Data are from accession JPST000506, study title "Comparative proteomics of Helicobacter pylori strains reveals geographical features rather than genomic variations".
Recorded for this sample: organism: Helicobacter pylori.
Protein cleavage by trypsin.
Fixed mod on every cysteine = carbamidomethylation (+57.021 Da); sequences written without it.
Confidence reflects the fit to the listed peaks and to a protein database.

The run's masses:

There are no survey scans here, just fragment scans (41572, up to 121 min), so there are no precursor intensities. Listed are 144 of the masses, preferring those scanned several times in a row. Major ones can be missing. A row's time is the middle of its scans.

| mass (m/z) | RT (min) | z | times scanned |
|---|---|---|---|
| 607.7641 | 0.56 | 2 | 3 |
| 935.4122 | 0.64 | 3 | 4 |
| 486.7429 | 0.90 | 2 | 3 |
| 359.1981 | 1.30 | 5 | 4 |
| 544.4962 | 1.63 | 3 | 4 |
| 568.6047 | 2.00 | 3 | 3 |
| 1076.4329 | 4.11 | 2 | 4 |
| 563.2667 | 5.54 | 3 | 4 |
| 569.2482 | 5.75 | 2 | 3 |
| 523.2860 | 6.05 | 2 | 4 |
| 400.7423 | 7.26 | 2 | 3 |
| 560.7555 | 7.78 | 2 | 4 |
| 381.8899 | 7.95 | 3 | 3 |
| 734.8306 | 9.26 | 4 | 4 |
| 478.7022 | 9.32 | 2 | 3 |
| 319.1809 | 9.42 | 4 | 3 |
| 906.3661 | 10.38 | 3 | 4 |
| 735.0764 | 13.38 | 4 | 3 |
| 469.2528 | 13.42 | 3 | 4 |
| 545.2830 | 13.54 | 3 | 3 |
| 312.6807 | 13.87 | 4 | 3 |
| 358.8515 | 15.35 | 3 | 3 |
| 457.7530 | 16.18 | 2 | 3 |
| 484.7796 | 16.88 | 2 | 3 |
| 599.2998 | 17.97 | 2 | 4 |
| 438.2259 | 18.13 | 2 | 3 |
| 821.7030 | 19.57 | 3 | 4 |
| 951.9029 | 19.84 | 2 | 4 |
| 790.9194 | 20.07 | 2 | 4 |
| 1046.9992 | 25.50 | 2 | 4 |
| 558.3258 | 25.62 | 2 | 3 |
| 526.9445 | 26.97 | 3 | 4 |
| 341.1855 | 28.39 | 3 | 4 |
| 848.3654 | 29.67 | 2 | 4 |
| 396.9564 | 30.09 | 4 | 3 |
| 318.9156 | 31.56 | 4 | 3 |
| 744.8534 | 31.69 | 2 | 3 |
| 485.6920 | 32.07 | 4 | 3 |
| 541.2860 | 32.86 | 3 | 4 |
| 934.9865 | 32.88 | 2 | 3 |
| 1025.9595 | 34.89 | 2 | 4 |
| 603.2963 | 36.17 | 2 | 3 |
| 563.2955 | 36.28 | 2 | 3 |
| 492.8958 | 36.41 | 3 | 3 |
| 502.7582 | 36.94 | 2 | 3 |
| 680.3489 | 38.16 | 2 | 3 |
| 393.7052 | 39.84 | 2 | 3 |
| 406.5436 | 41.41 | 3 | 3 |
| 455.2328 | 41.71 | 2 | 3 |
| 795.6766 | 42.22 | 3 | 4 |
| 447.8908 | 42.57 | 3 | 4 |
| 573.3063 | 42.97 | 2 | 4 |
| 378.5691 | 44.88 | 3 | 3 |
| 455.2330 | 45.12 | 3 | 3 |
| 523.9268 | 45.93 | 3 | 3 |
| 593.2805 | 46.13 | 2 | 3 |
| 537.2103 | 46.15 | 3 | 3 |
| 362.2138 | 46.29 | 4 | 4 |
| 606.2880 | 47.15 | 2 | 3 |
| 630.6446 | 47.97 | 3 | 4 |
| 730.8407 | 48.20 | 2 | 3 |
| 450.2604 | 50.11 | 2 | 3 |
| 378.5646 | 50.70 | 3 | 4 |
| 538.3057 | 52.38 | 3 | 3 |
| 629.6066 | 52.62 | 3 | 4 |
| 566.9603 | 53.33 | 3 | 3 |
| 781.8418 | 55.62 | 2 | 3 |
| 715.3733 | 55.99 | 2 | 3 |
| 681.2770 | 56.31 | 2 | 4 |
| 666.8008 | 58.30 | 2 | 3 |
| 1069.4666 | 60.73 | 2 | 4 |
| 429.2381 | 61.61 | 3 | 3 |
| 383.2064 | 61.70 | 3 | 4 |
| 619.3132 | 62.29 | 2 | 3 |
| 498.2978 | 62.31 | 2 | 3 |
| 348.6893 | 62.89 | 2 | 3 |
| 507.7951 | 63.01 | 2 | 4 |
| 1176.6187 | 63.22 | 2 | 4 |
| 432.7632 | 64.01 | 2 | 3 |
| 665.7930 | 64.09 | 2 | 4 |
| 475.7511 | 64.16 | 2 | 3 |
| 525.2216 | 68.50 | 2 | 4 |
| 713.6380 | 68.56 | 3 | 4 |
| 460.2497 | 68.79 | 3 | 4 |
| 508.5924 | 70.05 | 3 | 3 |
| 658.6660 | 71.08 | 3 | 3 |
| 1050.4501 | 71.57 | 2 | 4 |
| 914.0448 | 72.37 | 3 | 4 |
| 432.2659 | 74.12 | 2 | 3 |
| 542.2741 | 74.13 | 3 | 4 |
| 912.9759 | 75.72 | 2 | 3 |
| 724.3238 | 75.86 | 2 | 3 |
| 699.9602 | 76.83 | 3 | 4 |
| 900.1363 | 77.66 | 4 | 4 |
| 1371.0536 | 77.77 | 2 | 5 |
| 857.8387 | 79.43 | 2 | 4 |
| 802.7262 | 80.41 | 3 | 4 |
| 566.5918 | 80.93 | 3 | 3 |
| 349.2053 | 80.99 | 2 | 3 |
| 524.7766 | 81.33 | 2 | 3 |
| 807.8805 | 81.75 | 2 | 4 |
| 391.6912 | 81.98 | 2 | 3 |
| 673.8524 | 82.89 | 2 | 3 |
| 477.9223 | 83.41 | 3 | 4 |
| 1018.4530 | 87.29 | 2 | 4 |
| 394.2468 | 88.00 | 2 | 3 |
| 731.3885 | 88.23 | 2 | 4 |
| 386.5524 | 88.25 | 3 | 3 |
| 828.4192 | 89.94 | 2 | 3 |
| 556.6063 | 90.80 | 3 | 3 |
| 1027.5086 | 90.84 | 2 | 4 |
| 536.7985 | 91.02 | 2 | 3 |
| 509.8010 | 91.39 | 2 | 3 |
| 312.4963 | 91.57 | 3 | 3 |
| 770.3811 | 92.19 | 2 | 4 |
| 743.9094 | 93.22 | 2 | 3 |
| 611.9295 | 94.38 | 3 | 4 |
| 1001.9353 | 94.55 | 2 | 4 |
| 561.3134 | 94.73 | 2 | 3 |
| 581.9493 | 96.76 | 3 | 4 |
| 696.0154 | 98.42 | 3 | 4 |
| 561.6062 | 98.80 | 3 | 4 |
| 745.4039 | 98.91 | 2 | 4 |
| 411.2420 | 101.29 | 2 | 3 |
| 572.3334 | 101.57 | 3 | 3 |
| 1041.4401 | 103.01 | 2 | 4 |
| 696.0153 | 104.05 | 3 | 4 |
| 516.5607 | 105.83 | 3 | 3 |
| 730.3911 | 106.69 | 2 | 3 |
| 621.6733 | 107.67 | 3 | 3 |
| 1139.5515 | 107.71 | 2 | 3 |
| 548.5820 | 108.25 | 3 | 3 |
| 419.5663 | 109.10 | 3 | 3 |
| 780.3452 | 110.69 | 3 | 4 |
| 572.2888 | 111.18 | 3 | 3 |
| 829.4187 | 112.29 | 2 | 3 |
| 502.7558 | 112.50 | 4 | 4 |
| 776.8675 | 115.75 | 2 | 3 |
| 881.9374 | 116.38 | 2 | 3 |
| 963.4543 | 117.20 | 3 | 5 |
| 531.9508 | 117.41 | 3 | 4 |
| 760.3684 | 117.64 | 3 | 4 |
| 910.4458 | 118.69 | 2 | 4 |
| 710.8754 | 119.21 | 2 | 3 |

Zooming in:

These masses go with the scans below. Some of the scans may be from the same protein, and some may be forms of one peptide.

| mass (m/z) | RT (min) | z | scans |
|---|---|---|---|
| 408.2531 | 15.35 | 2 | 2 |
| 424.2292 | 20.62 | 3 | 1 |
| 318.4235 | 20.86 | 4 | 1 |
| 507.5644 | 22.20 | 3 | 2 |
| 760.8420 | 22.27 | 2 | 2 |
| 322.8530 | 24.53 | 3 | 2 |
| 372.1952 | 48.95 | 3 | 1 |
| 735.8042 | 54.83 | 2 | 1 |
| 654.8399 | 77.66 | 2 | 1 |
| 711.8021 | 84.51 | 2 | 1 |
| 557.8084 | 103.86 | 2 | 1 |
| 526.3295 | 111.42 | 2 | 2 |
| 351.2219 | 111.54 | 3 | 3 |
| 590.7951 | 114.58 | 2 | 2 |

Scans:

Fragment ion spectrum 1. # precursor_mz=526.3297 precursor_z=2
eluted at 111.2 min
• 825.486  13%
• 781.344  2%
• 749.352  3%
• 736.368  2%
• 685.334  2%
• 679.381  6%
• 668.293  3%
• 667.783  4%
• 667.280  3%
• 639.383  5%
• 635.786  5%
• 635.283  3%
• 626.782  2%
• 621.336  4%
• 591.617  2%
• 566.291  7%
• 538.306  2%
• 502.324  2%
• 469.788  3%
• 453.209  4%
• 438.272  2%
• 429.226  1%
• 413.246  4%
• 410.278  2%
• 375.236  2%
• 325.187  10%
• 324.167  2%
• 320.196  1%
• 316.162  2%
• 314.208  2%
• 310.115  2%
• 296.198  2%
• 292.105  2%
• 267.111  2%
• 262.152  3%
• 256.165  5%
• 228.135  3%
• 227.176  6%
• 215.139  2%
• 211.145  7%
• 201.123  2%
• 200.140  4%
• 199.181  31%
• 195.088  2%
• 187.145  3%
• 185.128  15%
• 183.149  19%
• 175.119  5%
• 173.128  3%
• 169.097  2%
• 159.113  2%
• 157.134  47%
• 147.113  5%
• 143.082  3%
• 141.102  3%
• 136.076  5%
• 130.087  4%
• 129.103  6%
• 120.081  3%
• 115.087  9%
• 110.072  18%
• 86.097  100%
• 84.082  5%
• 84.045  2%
Peptide call: IISVHELIK (near certain, 99%)
Protein: 2-nitropropane dioxygenase (C2842_03950, A0A0B2E3F3)
Identified fragments: Imm-L/I (86.097); a2 (199.181); Imm-H (110.072); y7 (825.486); b6 (679.381); y1-H2O (129.103); b2 (227.176); y1 (147.113); y5 (639.383); Imm-K-NH3 (84.082); int. SVHE (453.209); y1-NH3 (130.087); y7++ (413.246); y8++ (469.788); int. IS-CO (173.128); Imm-E-H2O (84.045); y4 (502.324); b3-H2O (296.198); b3 (314.208); int. HE (267.111); int. IS (201.123); int. SVH (324.167); y5++ (320.196)

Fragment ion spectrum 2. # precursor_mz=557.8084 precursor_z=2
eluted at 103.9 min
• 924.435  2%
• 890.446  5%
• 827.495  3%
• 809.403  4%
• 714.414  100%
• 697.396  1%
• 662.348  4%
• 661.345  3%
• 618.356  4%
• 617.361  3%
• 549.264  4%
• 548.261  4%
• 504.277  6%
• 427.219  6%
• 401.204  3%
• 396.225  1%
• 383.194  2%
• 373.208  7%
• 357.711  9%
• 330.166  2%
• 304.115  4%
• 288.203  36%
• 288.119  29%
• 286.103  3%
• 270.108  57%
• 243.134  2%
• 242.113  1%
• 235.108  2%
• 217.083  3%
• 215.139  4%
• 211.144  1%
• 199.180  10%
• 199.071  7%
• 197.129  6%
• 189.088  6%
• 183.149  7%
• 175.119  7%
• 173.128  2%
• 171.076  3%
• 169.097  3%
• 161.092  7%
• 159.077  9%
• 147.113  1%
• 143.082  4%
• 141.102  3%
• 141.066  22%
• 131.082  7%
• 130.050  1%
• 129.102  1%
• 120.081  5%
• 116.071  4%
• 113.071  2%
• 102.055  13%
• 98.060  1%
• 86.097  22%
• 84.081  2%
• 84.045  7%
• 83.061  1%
Peptide call: ASEIPITDIR (near certain, 99%)
Protein: UDP-N-acetylglucosamine 4,6-dehydratase (inverting) (pseB, O25511)
Identified fragments: y6 (714.414); b3-H2O (270.108); y2 (288.203); b3 (288.119); Imm-L/I (86.097); b2-H2O (141.066); Imm-E (102.055); b2 (159.077); y6++ (357.711); a4 (373.208); y1 (175.119); Imm-E-H2O (84.045); int. SE-H2O (199.071); a2 (131.082); int. IP-CO (183.149); int. SEIP (427.219); int. SE-CO (189.088); y4 (504.277); int. IT-H2O (197.129); b8-H2O (809.403); int. IT (215.139); y7 (827.495); b4 (401.204); y5 (617.361); int. SE (217.083); int. SEI (330.166); b4-H2O (383.194); int. EI (243.134); int. IP (211.144)

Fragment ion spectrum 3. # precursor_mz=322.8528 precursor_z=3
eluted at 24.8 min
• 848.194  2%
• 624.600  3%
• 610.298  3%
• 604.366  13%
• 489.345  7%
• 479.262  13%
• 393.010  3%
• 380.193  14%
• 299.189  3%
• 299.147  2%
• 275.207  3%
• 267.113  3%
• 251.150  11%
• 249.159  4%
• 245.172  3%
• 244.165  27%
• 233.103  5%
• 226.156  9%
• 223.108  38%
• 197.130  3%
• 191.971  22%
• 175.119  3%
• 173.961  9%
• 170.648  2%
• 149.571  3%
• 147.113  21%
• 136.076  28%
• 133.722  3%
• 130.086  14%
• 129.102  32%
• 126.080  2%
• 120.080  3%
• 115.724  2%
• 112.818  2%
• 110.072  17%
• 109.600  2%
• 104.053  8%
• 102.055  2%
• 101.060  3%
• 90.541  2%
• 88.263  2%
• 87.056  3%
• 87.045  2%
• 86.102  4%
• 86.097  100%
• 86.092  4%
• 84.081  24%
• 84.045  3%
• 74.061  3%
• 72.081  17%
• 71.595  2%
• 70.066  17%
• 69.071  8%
Peptide call: LHEVMIPK (near certain, 99%)
Protein: UDP-N-acetylglucosamine 4,6-dehydratase (inverting) (pseB, O25511)
Identified fragments: Imm-L/I (86.097); y1-H2O (129.102); y2 (244.165); Imm-K-NH3 (84.081); y1 (147.113); Imm-H (110.072); Imm-P (70.066); Imm-V (72.081); b3 (380.193); y1-NH3 (130.086); b4 (479.262); b2 (251.150); y2-H2O (226.156); Imm-M (104.053); b5 (610.298); Imm-E-H2O (84.045); y1++ (74.061); b2++ (126.080); Imm-E (102.055)

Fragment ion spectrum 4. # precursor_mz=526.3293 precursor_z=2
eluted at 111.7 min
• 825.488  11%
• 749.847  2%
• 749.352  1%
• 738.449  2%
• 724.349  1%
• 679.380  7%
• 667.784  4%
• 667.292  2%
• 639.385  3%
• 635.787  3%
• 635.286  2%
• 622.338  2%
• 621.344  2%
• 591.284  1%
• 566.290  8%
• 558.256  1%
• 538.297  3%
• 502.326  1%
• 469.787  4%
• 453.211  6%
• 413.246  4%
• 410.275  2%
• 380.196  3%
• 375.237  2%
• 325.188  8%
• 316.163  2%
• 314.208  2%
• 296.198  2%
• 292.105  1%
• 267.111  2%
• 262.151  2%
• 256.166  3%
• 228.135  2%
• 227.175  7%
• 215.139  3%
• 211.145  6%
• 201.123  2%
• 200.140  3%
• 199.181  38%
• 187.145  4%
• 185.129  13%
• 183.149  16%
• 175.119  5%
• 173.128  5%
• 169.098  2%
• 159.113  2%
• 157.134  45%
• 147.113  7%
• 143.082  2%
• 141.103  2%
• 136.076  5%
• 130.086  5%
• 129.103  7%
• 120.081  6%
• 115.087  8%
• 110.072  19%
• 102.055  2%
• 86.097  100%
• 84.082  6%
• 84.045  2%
Same precursor as scan 1. Shared peaks include that scan's b3, b6, y1, y4, y5, y7, y7++ and y8++.
Peptide call: IISVHELIK (near certain, 99%)
Protein: 2-nitropropane dioxygenase (C2842_03950, A0A0B2E3F3)
Identified fragments: Imm-L/I (86.097); a2 (199.181); Imm-H (110.072); y7 (825.488); y1-H2O (129.103); y1 (147.113); b6 (679.380); b2 (227.175); int. SVHE (453.211); Imm-K-NH3 (84.082); y1-NH3 (130.086); int. IS-CO (173.128); y8++ (469.787); y7++ (413.246); y5 (639.385); int. HEL (380.196); int. IS (201.123); y6 (738.449); int. HE (267.111); Imm-E-H2O (84.045); b3 (314.208); Imm-E (102.055); b3-H2O (296.198); y4 (502.326)

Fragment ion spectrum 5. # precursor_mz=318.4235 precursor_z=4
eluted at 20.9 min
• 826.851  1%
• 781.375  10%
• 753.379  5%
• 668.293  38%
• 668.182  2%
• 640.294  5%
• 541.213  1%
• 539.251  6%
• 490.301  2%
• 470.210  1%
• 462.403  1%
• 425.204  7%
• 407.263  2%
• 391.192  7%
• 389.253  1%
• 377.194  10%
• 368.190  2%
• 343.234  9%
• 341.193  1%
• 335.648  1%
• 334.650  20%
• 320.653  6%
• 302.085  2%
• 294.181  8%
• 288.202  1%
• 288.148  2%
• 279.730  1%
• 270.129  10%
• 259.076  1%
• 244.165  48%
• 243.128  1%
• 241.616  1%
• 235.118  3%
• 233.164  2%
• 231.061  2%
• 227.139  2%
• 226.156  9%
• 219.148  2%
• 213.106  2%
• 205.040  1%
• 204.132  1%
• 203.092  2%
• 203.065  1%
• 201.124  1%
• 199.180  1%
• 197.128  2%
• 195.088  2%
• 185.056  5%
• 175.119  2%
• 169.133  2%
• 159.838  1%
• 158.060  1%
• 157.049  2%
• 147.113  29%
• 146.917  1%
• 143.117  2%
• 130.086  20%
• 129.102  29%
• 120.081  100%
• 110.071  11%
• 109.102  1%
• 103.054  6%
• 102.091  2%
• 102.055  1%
Peptide call: RMHGGEIFVPK (near certain, 99%)
Protein: UDP-N-acetylglucosamine 4,6-dehydratase (inverting) (pseB, O25511)
Identified fragments: Imm-F (120.081); y2 (244.165); b6 (668.293); y1 (147.113); y1-H2O (129.102); y1-NH3 (130.086); b6++ (334.650); Imm-H (110.071); b5++ (270.129); b7 (781.375); y2-H2O (226.156); y3 (343.234); b7++ (391.192); b3 (425.204); b5 (539.251); a7 (753.379); a6 (640.294); b3++ (213.106); int. HG (195.088); int. VP-CO (169.133); int. VP (197.128); y2-NH3 (227.139); b2 (288.148); y4 (490.301); b4++ (241.616); Imm-E (102.055)

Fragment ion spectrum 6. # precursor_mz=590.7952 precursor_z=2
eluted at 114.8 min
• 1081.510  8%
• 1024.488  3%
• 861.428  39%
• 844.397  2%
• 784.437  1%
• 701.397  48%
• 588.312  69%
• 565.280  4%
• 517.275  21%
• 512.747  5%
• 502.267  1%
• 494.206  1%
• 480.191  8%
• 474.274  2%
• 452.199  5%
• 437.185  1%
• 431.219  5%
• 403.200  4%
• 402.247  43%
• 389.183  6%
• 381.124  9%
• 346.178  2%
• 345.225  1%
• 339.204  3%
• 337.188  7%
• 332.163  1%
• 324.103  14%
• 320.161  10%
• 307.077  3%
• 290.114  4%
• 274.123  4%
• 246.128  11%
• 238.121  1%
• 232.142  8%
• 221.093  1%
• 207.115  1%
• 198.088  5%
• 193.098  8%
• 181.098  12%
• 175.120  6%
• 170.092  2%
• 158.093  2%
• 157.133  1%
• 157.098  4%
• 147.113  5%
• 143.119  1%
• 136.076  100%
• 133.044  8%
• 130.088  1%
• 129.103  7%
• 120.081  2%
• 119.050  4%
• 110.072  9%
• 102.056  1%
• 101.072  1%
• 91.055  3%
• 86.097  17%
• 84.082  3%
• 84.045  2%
Peptide call: VGYCIADGLGR (near certain, 99%)
Protein: 2-nitropropane dioxygenase (C2842_03950, A0A0B2E3F3)
Identified fragments: Imm-Y (136.076); y6 (588.312); y7 (701.397); y4 (402.247); y8 (861.428); y5 (517.275); Imm-L/I (86.097); int. YC (324.103); int. CI-CO (246.128); b3 (320.161); int. GYC (381.124); b4 (480.191); Imm-C(cam) (133.044); int. GY-CO (193.098); y2 (232.142); y10 (1081.510); a2 (129.103); y1 (175.120); y8++ (431.219); a4 (452.199); y9++ (512.747); b2 (157.098); int. CI (274.123); y9 (1024.488); y8-NH3 (844.397); y1-NH3 (158.093); y3 (345.225); int. GY (221.093); int. YCI (437.185); int. GYCI (494.206)

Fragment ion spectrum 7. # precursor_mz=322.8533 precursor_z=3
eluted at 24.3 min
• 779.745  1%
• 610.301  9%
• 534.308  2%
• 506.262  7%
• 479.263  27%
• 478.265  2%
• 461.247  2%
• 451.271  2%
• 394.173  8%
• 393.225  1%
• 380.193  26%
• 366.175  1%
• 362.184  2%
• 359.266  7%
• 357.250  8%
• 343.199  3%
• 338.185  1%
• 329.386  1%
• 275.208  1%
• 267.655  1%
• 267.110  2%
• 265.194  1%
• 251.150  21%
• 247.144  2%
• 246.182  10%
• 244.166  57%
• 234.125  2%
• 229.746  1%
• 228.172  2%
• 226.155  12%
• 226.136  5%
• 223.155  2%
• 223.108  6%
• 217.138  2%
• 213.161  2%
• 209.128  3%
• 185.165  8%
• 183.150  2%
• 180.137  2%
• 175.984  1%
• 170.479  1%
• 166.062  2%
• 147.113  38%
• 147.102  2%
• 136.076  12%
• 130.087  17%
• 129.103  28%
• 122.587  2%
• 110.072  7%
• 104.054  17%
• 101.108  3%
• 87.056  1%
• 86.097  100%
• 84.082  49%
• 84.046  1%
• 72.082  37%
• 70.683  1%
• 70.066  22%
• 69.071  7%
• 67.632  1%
Same precursor as scan 3. Recurring here: scan 3's b2, b3, b4, b5, y1 and y2.
Peptide call: LHEVMIPK (near certain, 99%)
Protein: UDP-N-acetylglucosamine 4,6-dehydratase (inverting) (pseB, O25511)
Identified fragments: Imm-L/I (86.097); y2 (244.166); Imm-K-NH3 (84.082); y1 (147.113); Imm-V (72.082); y1-H2O (129.103); b4 (479.263); b3 (380.193); Imm-P (70.066); b2 (251.150); y1-NH3 (130.087); Imm-M (104.054); y2-H2O (226.155); b5 (610.301); y3 (357.250); Imm-H (110.072); Imm-K (101.108); b4-H2O (461.247); int. HE (267.110); y2++ (122.587); b3-H2O (362.184); a2 (223.155); int. HEV (366.175); Imm-E-H2O (84.046)

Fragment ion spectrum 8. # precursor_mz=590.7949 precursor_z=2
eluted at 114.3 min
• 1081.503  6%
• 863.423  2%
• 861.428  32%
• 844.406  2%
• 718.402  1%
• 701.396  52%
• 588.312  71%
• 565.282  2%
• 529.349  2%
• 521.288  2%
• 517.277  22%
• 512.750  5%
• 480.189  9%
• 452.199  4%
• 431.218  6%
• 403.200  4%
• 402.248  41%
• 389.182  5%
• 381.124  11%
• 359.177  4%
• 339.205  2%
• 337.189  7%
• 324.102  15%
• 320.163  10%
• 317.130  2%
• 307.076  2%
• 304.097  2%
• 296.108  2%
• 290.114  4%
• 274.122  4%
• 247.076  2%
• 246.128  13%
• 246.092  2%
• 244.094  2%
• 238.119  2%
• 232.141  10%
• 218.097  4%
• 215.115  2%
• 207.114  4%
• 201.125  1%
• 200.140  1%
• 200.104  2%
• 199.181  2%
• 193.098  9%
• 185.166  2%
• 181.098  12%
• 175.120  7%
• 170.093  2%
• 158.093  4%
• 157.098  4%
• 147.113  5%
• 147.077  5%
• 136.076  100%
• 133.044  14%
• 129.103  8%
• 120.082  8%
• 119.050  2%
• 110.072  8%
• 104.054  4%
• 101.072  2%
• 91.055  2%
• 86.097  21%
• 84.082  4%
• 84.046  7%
Same precursor as scan 6. Shared peaks include scan 6's y2, y4, y5, y6, y7, y8, y8++ and y9++.
Peptide call: VGYCIADGLGR (near certain, 99%)
Protein: 2-nitropropane dioxygenase (C2842_03950, A0A0B2E3F3)
Identified fragments: Imm-Y (136.076); y6 (588.312); y7 (701.396); y4 (402.248); y8 (861.428); y5 (517.277); Imm-L/I (86.097); int. YC (324.102); Imm-C(cam) (133.044); int. CI-CO (246.128); int. GYC (381.124); b3 (320.163); y2 (232.141); b4 (480.189); a2 (129.103); y1 (175.120); y8++ (431.218); y9++ (512.750); int. CI (274.122); a4 (452.199); y1-NH3 (158.093); b2 (157.098); int. ADG (244.094); y2-NH3 (215.115); int. YC-CO (296.108); y8-NH3 (844.406)

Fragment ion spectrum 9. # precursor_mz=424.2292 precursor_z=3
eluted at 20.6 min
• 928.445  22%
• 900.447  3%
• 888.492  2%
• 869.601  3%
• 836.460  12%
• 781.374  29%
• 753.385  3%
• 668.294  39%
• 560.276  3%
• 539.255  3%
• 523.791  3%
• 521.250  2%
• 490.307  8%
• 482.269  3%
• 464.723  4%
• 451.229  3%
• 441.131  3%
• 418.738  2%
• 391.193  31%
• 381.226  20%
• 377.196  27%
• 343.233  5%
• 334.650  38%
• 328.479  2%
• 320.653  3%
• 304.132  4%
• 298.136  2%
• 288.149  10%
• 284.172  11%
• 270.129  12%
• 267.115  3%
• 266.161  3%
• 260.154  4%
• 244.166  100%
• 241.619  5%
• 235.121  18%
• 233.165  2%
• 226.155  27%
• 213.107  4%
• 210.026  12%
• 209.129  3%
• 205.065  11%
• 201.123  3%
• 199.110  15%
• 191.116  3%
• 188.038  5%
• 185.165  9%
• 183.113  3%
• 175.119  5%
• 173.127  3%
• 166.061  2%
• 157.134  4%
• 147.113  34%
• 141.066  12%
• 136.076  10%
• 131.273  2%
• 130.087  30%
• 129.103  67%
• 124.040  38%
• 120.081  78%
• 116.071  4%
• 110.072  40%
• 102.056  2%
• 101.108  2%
Same neutral mass as scan 5, in a different charge state and at about the same time. Shared peaks include that scan's b6, b6++, b7, b7++, y1, y2, y3 and y4.
Peptide call: RMHGGEIFVPK (near certain, 99%)
Protein: UDP-N-acetylglucosamine 4,6-dehydratase (inverting) (pseB, O25511)
Identified fragments: y2 (244.166); Imm-F (120.081); y1-H2O (129.103); Imm-H (110.072); b6 (668.294); b6++ (334.650); y1 (147.113); b7++ (391.193); y1-NH3 (130.087); b7 (781.374); y2-H2O (226.155); b8 (928.445); b5++ (270.129); b2 (288.149); y4 (490.307); b4++ (241.619); y3 (343.233); a2 (260.154); b8++ (464.723); b3++ (213.107); a8 (900.447); a7 (753.385); b5 (539.255); Imm-K (101.108); Imm-E (102.056)

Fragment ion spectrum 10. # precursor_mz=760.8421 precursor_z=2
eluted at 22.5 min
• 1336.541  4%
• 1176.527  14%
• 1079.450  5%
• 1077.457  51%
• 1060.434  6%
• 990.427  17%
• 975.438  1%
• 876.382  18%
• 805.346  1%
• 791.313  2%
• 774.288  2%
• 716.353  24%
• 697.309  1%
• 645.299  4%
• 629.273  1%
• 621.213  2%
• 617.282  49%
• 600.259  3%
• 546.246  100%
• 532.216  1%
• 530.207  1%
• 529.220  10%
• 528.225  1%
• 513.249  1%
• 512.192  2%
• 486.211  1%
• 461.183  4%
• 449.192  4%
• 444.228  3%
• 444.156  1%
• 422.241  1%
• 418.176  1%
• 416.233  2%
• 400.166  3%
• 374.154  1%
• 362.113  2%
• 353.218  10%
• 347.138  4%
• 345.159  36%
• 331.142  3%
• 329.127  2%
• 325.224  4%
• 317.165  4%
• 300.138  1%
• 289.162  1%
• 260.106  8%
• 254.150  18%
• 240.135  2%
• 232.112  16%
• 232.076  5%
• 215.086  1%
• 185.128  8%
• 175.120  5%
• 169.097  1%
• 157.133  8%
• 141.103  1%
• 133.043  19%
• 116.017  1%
Peptide call: IACVSNCVAPCNR (near certain, 99%)
Protein: 2-nitropropane dioxygenase (C2842_03950, A0A0B2E3F3)
Identified fragments: y4 (546.246); y9 (1077.457); y5 (617.282); b3 (345.159); y6 (716.353); Imm-C(cam) (133.043); y7 (876.382); y8 (990.427); int. CV-CO (232.112); y10 (1176.527); y4-NH3 (529.220); b2 (185.128); a2 (157.133); int. CV (260.106); y9-NH3 (1060.434); int. AC (232.076); y1 (175.120); int. CVSN (461.183); int. CVS (347.138); y3 (449.192); a3 (317.165); b6 (645.299); b4 (444.228); y5-NH3 (600.259); int. ACV (331.142); int. APC (329.127); int. SNC (362.113); a4 (416.233); y2 (289.162); b9 (975.438); int. ACVS (418.176); int. AP-CO (141.103); int. AP (169.097); b5-H2O (513.249)

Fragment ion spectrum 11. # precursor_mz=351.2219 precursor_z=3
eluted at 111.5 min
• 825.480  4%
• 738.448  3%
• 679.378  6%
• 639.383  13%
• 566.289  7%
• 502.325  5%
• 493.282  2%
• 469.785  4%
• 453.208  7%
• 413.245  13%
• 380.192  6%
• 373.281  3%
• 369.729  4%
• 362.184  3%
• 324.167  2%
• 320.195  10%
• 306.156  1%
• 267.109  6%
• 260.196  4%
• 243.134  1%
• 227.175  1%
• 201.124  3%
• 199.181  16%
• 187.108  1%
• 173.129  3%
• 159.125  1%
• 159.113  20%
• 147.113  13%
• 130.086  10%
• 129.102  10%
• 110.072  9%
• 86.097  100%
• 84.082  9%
The same neutral mass as scan 4, in a different charge state and at about the same time. The peaks in common include scan 4's b6, y1, y4, y5, y6, y7, y7++ and y8++.
Peptide call: IISVHELIK (near certain, 99%)
Protein: 2-nitropropane dioxygenase (C2842_03950, A0A0B2E3F3)
Identified fragments: Imm-L/I (86.097); int. SV-CO (159.113); a2 (199.181); y7++ (413.245); y5 (639.383); y1 (147.113); y1-NH3 (130.086); y1-H2O (129.102); y5++ (320.195); Imm-H (110.072); Imm-K-NH3 (84.082); int. SVHE (453.208); int. HE (267.109); b6 (679.378); int. HEL (380.192); y4 (502.325); y6++ (369.729); y2 (260.196); y8++ (469.785); y7 (825.480); int. HEL-H2O (362.184); int. IS-CO (173.129); int. IS (201.124); y6 (738.448); y3 (373.281); int. SVH (324.167); int. SV (187.108); int. SVH-H2O (306.156); int. EL (243.134); b2 (227.175)

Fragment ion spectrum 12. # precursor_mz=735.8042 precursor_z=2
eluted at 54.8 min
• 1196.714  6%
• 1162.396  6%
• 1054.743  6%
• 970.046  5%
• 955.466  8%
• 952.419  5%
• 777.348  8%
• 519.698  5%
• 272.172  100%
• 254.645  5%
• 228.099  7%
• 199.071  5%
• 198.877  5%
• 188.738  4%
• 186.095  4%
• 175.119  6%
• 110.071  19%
Peptide call: QSEMAM(ox)EFNDPR (toss-up, 55%); or QSEM(ox)AMEFNDPR (long shot, 35%)
Protein: UDP-N-acetylglucosamine 4,6-dehydratase (inverting) (pseB, O25511)
Identified fragments, assuming the first: y2 (272.172); y6 (777.348); y1 (175.119); b2-NH3 (199.071)

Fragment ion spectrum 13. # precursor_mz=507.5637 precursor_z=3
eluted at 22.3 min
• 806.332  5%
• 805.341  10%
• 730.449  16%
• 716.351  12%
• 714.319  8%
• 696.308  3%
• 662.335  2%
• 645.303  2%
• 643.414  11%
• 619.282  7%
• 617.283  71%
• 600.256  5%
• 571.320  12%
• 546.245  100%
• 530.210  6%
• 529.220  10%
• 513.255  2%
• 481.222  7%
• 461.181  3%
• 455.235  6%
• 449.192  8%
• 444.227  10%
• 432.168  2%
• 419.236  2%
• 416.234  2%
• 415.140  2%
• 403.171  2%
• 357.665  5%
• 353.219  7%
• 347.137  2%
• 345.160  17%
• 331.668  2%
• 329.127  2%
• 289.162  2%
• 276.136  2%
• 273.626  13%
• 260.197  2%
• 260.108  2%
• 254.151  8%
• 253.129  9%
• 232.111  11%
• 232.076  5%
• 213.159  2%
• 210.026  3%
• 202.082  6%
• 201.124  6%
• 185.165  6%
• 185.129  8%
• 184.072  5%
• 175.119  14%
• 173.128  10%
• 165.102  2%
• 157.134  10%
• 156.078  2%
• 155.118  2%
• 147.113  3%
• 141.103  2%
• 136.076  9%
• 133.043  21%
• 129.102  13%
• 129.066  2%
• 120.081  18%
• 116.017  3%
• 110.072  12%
The same neutral mass as scan 10, in a different charge state and at about the same time. Shared peaks include scan 10's b4, b6, y1, y2, y3, y4, y5 and y6.
Peptide call: IACVSNCVAPCNR (near certain, 99%)
Protein: 2-nitropropane dioxygenase (C2842_03950, A0A0B2E3F3)
Identified fragments: y4 (546.245); y5 (617.283); Imm-C(cam) (133.043); b3 (345.160); y1 (175.119); y4++ (273.626); y6 (716.351); int. CV-CO (232.111); b7 (805.341); a2 (157.134); b4 (444.227); y4-NH3 (529.220); y3 (449.192); b2 (185.129); int. SN (202.082); int. SN-H2O (184.072); int. AC (232.076); y5-NH3 (600.256); int. CVSN (461.181); b6 (645.303); y3-NH3 (432.168); int. CV (260.108); int. CVS (347.137); y2 (289.162); a4 (416.234); int. APC (329.127)

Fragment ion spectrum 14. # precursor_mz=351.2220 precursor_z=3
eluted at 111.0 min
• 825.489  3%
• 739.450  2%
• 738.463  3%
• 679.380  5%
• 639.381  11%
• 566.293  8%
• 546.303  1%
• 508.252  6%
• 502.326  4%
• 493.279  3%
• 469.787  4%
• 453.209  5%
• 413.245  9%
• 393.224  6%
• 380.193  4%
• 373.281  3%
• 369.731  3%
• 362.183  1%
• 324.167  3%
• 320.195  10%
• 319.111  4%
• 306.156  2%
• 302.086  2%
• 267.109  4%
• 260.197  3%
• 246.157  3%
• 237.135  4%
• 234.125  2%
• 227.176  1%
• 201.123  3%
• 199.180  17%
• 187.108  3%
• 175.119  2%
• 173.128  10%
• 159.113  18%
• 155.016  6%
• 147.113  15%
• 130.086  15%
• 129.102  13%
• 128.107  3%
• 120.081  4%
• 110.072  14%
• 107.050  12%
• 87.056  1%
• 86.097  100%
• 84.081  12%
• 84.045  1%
The same neutral mass as scan 4, at another charge. Shared peaks include scan 4's b2, b6, y1, y4, y5, y7, y7++ and y8++.
Peptide call: IISVHELIK (near certain, 99%)
Protein: 2-nitropropane dioxygenase (C2842_03950, A0A0B2E3F3)
Identified fragments: Imm-L/I (86.097); int. SV-CO (159.113); a2 (199.180); y1 (147.113); y1-NH3 (130.086); Imm-H (110.072); y1-H2O (129.102); Imm-K-NH3 (84.081); y5 (639.381); y5++ (320.195); int. IS-CO (173.128); y7++ (413.245); int. SVHE (453.209); b6 (679.380); int. HEL (380.193); y4 (502.326); int. VH (237.135); int. HE (267.109); y8++ (469.787); int. SV (187.108); int. HELI (493.279); y3 (373.281); y7 (825.489); y6++ (369.731); int. IS (201.123); y2 (260.197); int. SVH (324.167); int. SVH-H2O (306.156); int. HEL-H2O (362.183); b2 (227.176); Imm-E-H2O (84.045)

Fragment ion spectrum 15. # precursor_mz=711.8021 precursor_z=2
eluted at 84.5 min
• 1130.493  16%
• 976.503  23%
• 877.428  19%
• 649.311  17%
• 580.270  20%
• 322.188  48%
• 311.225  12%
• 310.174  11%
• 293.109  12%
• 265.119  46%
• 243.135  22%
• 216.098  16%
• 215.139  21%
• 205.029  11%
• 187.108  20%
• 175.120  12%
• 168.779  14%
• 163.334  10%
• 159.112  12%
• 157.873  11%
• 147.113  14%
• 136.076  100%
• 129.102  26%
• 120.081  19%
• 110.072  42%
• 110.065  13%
Peptide call: YEDCFKEEFR (very likely, 90%)
Protein: 2-nitropropane dioxygenase (C2842_03950, A0A0B2E3F3)
Identified fragments: Imm-Y (136.076); y2 (322.188); a2 (265.119); y4 (580.270); Imm-F (120.081); y8 (1130.493); y1 (175.120); b2 (293.109)

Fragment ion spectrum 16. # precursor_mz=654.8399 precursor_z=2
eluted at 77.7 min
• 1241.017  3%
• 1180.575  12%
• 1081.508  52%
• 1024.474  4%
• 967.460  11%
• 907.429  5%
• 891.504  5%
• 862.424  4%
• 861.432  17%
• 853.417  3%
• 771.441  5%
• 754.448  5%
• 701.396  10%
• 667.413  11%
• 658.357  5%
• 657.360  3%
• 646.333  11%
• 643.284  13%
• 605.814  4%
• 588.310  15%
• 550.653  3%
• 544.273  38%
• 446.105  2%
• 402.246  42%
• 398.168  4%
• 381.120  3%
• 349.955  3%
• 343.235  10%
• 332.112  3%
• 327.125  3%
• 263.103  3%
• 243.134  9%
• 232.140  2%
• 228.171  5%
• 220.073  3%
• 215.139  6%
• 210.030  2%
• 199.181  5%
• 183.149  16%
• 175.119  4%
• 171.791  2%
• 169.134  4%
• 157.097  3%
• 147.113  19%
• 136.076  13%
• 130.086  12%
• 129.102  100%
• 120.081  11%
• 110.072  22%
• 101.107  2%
Compared with scan 6, this peptide measures about 128.09 Da heavier. The peaks in common include that scan's y1, y2, y4, y6, y7, y8, y9 and y10.
Peptide call: KVGYCIADGLGR (near certain, 99%)
Protein: 2-nitropropane dioxygenase (C2842_03950, A0A0B2E3F3)
Identified fragments: y10 (1081.508); y4 (402.246); y8 (861.432); y6 (588.310); Imm-Y (136.076); y11 (1180.575); precursor-NH3++ (646.333); y7 (701.396); b8 (907.429); b2 (228.171); y9 (1024.474); y1 (175.119); int. GYC (381.120); y2 (232.140); a1 (101.107)

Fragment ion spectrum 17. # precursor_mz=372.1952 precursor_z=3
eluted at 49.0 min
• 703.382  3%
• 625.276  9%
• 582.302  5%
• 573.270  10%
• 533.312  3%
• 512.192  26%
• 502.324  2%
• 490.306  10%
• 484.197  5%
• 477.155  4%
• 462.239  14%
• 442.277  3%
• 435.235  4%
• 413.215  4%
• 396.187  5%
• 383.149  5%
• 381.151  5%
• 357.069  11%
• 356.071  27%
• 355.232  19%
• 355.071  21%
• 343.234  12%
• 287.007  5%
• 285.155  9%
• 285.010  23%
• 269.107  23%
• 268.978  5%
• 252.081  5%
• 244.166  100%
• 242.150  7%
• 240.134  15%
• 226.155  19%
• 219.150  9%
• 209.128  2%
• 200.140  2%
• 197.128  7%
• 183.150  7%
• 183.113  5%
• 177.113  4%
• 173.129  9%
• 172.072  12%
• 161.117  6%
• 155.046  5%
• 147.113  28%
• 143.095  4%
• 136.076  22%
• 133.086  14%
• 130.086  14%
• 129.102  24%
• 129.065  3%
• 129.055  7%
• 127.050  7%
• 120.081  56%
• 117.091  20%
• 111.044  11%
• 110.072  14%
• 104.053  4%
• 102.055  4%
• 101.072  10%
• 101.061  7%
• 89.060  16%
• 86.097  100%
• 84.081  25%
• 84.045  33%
Compared with scan 5, the neutral mass is about 156.10 Da lighter. Shared peaks include that scan's y1, y2, y3 and y4. Moved by the same mass: scan 5's b3 to 269.107 (b2 here), b5 to 383.149 (b4 here), b6 to 512.192 (b5 here), b7 to 625.276 (b6 here).
Peptide call: MHGGEIFVPK (near certain, 99%)
Protein: UDP-N-acetylglucosamine 4,6-dehydratase (inverting) (pseB, O25511)
Identified fragments: Imm-L/I (86.097); y2 (244.166); Imm-F (120.081); Imm-E-H2O (84.045); y1 (147.113); b5 (512.192); Imm-K-NH3 (84.081); y1-H2O (129.102); b2 (269.107); y2-H2O (226.155); Imm-H (110.072); y1-NH3 (130.086); y3 (343.234); y4 (490.306); b6 (625.276); int. VP (197.128); a5 (484.197); b4 (383.149); int. HGGE (381.151); Imm-E (102.055); Imm-M (104.053)

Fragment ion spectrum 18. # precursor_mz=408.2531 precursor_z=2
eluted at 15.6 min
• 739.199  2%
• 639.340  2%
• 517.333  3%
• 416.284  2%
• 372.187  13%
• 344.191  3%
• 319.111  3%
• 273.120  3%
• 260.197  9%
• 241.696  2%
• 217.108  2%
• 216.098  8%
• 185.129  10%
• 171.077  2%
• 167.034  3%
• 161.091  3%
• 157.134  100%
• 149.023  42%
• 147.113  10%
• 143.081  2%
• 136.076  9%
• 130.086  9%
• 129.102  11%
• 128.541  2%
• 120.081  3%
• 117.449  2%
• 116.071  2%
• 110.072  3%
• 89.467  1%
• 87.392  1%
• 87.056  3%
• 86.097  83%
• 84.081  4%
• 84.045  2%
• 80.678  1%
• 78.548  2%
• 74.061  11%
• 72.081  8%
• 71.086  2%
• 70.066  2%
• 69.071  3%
Peptide call: AINTGVIK (very likely, 95%)
Protein: 2-nitropropane dioxygenase (C2842_03950, A0A0B2E3F3)
Identified fragments: a2 (157.134); Imm-L/I (86.097); int. NTGV (372.187); y1-H2O (129.102); Imm-T (74.061); y1 (147.113); b2 (185.129); y2 (260.197); y1-NH3 (130.086); int. NT (216.098); Imm-V (72.081); Imm-K-NH3 (84.081); y5 (517.333); int. NTG (273.120); Imm-N (87.056); y4 (416.284)

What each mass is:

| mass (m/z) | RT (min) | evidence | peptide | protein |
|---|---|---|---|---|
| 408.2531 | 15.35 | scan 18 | AINTGVIK | 2-nitropropane dioxygenase (A0A0B2E3F3) |
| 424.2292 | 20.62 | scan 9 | RMHGGEIFVPK | pseB |
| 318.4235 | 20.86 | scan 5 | RMHGGEIFVPK | pseB |
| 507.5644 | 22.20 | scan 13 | IACVSNCVAPCNR | 2-nitropropane dioxygenase (A0A0B2E3F3) |
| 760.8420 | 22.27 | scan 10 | IACVSNCVAPCNR | 2-nitropropane dioxygenase (A0A0B2E3F3) |
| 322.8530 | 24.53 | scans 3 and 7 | LHEVMIPK | pseB |
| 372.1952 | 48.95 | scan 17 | MHGGEIFVPK | pseB |
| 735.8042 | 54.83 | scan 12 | QSEMAM(ox)EFNDPR (site uncertain) | pseB |
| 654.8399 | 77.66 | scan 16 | KVGYCIADGLGR | 2-nitropropane dioxygenase (A0A0B2E3F3) |
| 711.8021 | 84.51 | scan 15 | YEDCFKEEFR | 2-nitropropane dioxygenase (A0A0B2E3F3) |
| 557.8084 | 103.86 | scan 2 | ASEIPITDIR | pseB |
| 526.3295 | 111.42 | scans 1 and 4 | IISVHELIK | 2-nitropropane dioxygenase (A0A0B2E3F3) |
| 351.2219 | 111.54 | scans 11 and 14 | IISVHELIK | 2-nitropropane dioxygenase (A0A0B2E3F3) |
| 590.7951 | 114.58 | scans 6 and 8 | VGYCIADGLGR | 2-nitropropane dioxygenase (A0A0B2E3F3) |

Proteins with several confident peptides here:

- Scans 1, 4, 6, 8, 10, 11, 13, 14, 15, 16 and 18: 6 peptides of 2-nitropropane dioxygenase (C2842_03950, A0A0B2E3F3). These scans cover residues 187-196, 281-288, 298-310, 316-327 and 350-358 of its 363 residues.
- Scans 2, 3, 5, 7, 9, 12 and 17: 5 peptides of UDP-N-acetylglucosamine 4,6-dehydratase (inverting) (pseB, O25511). These scans cover residues 49-60, 193-202, 223-233 and 263-270 of its 333 residues.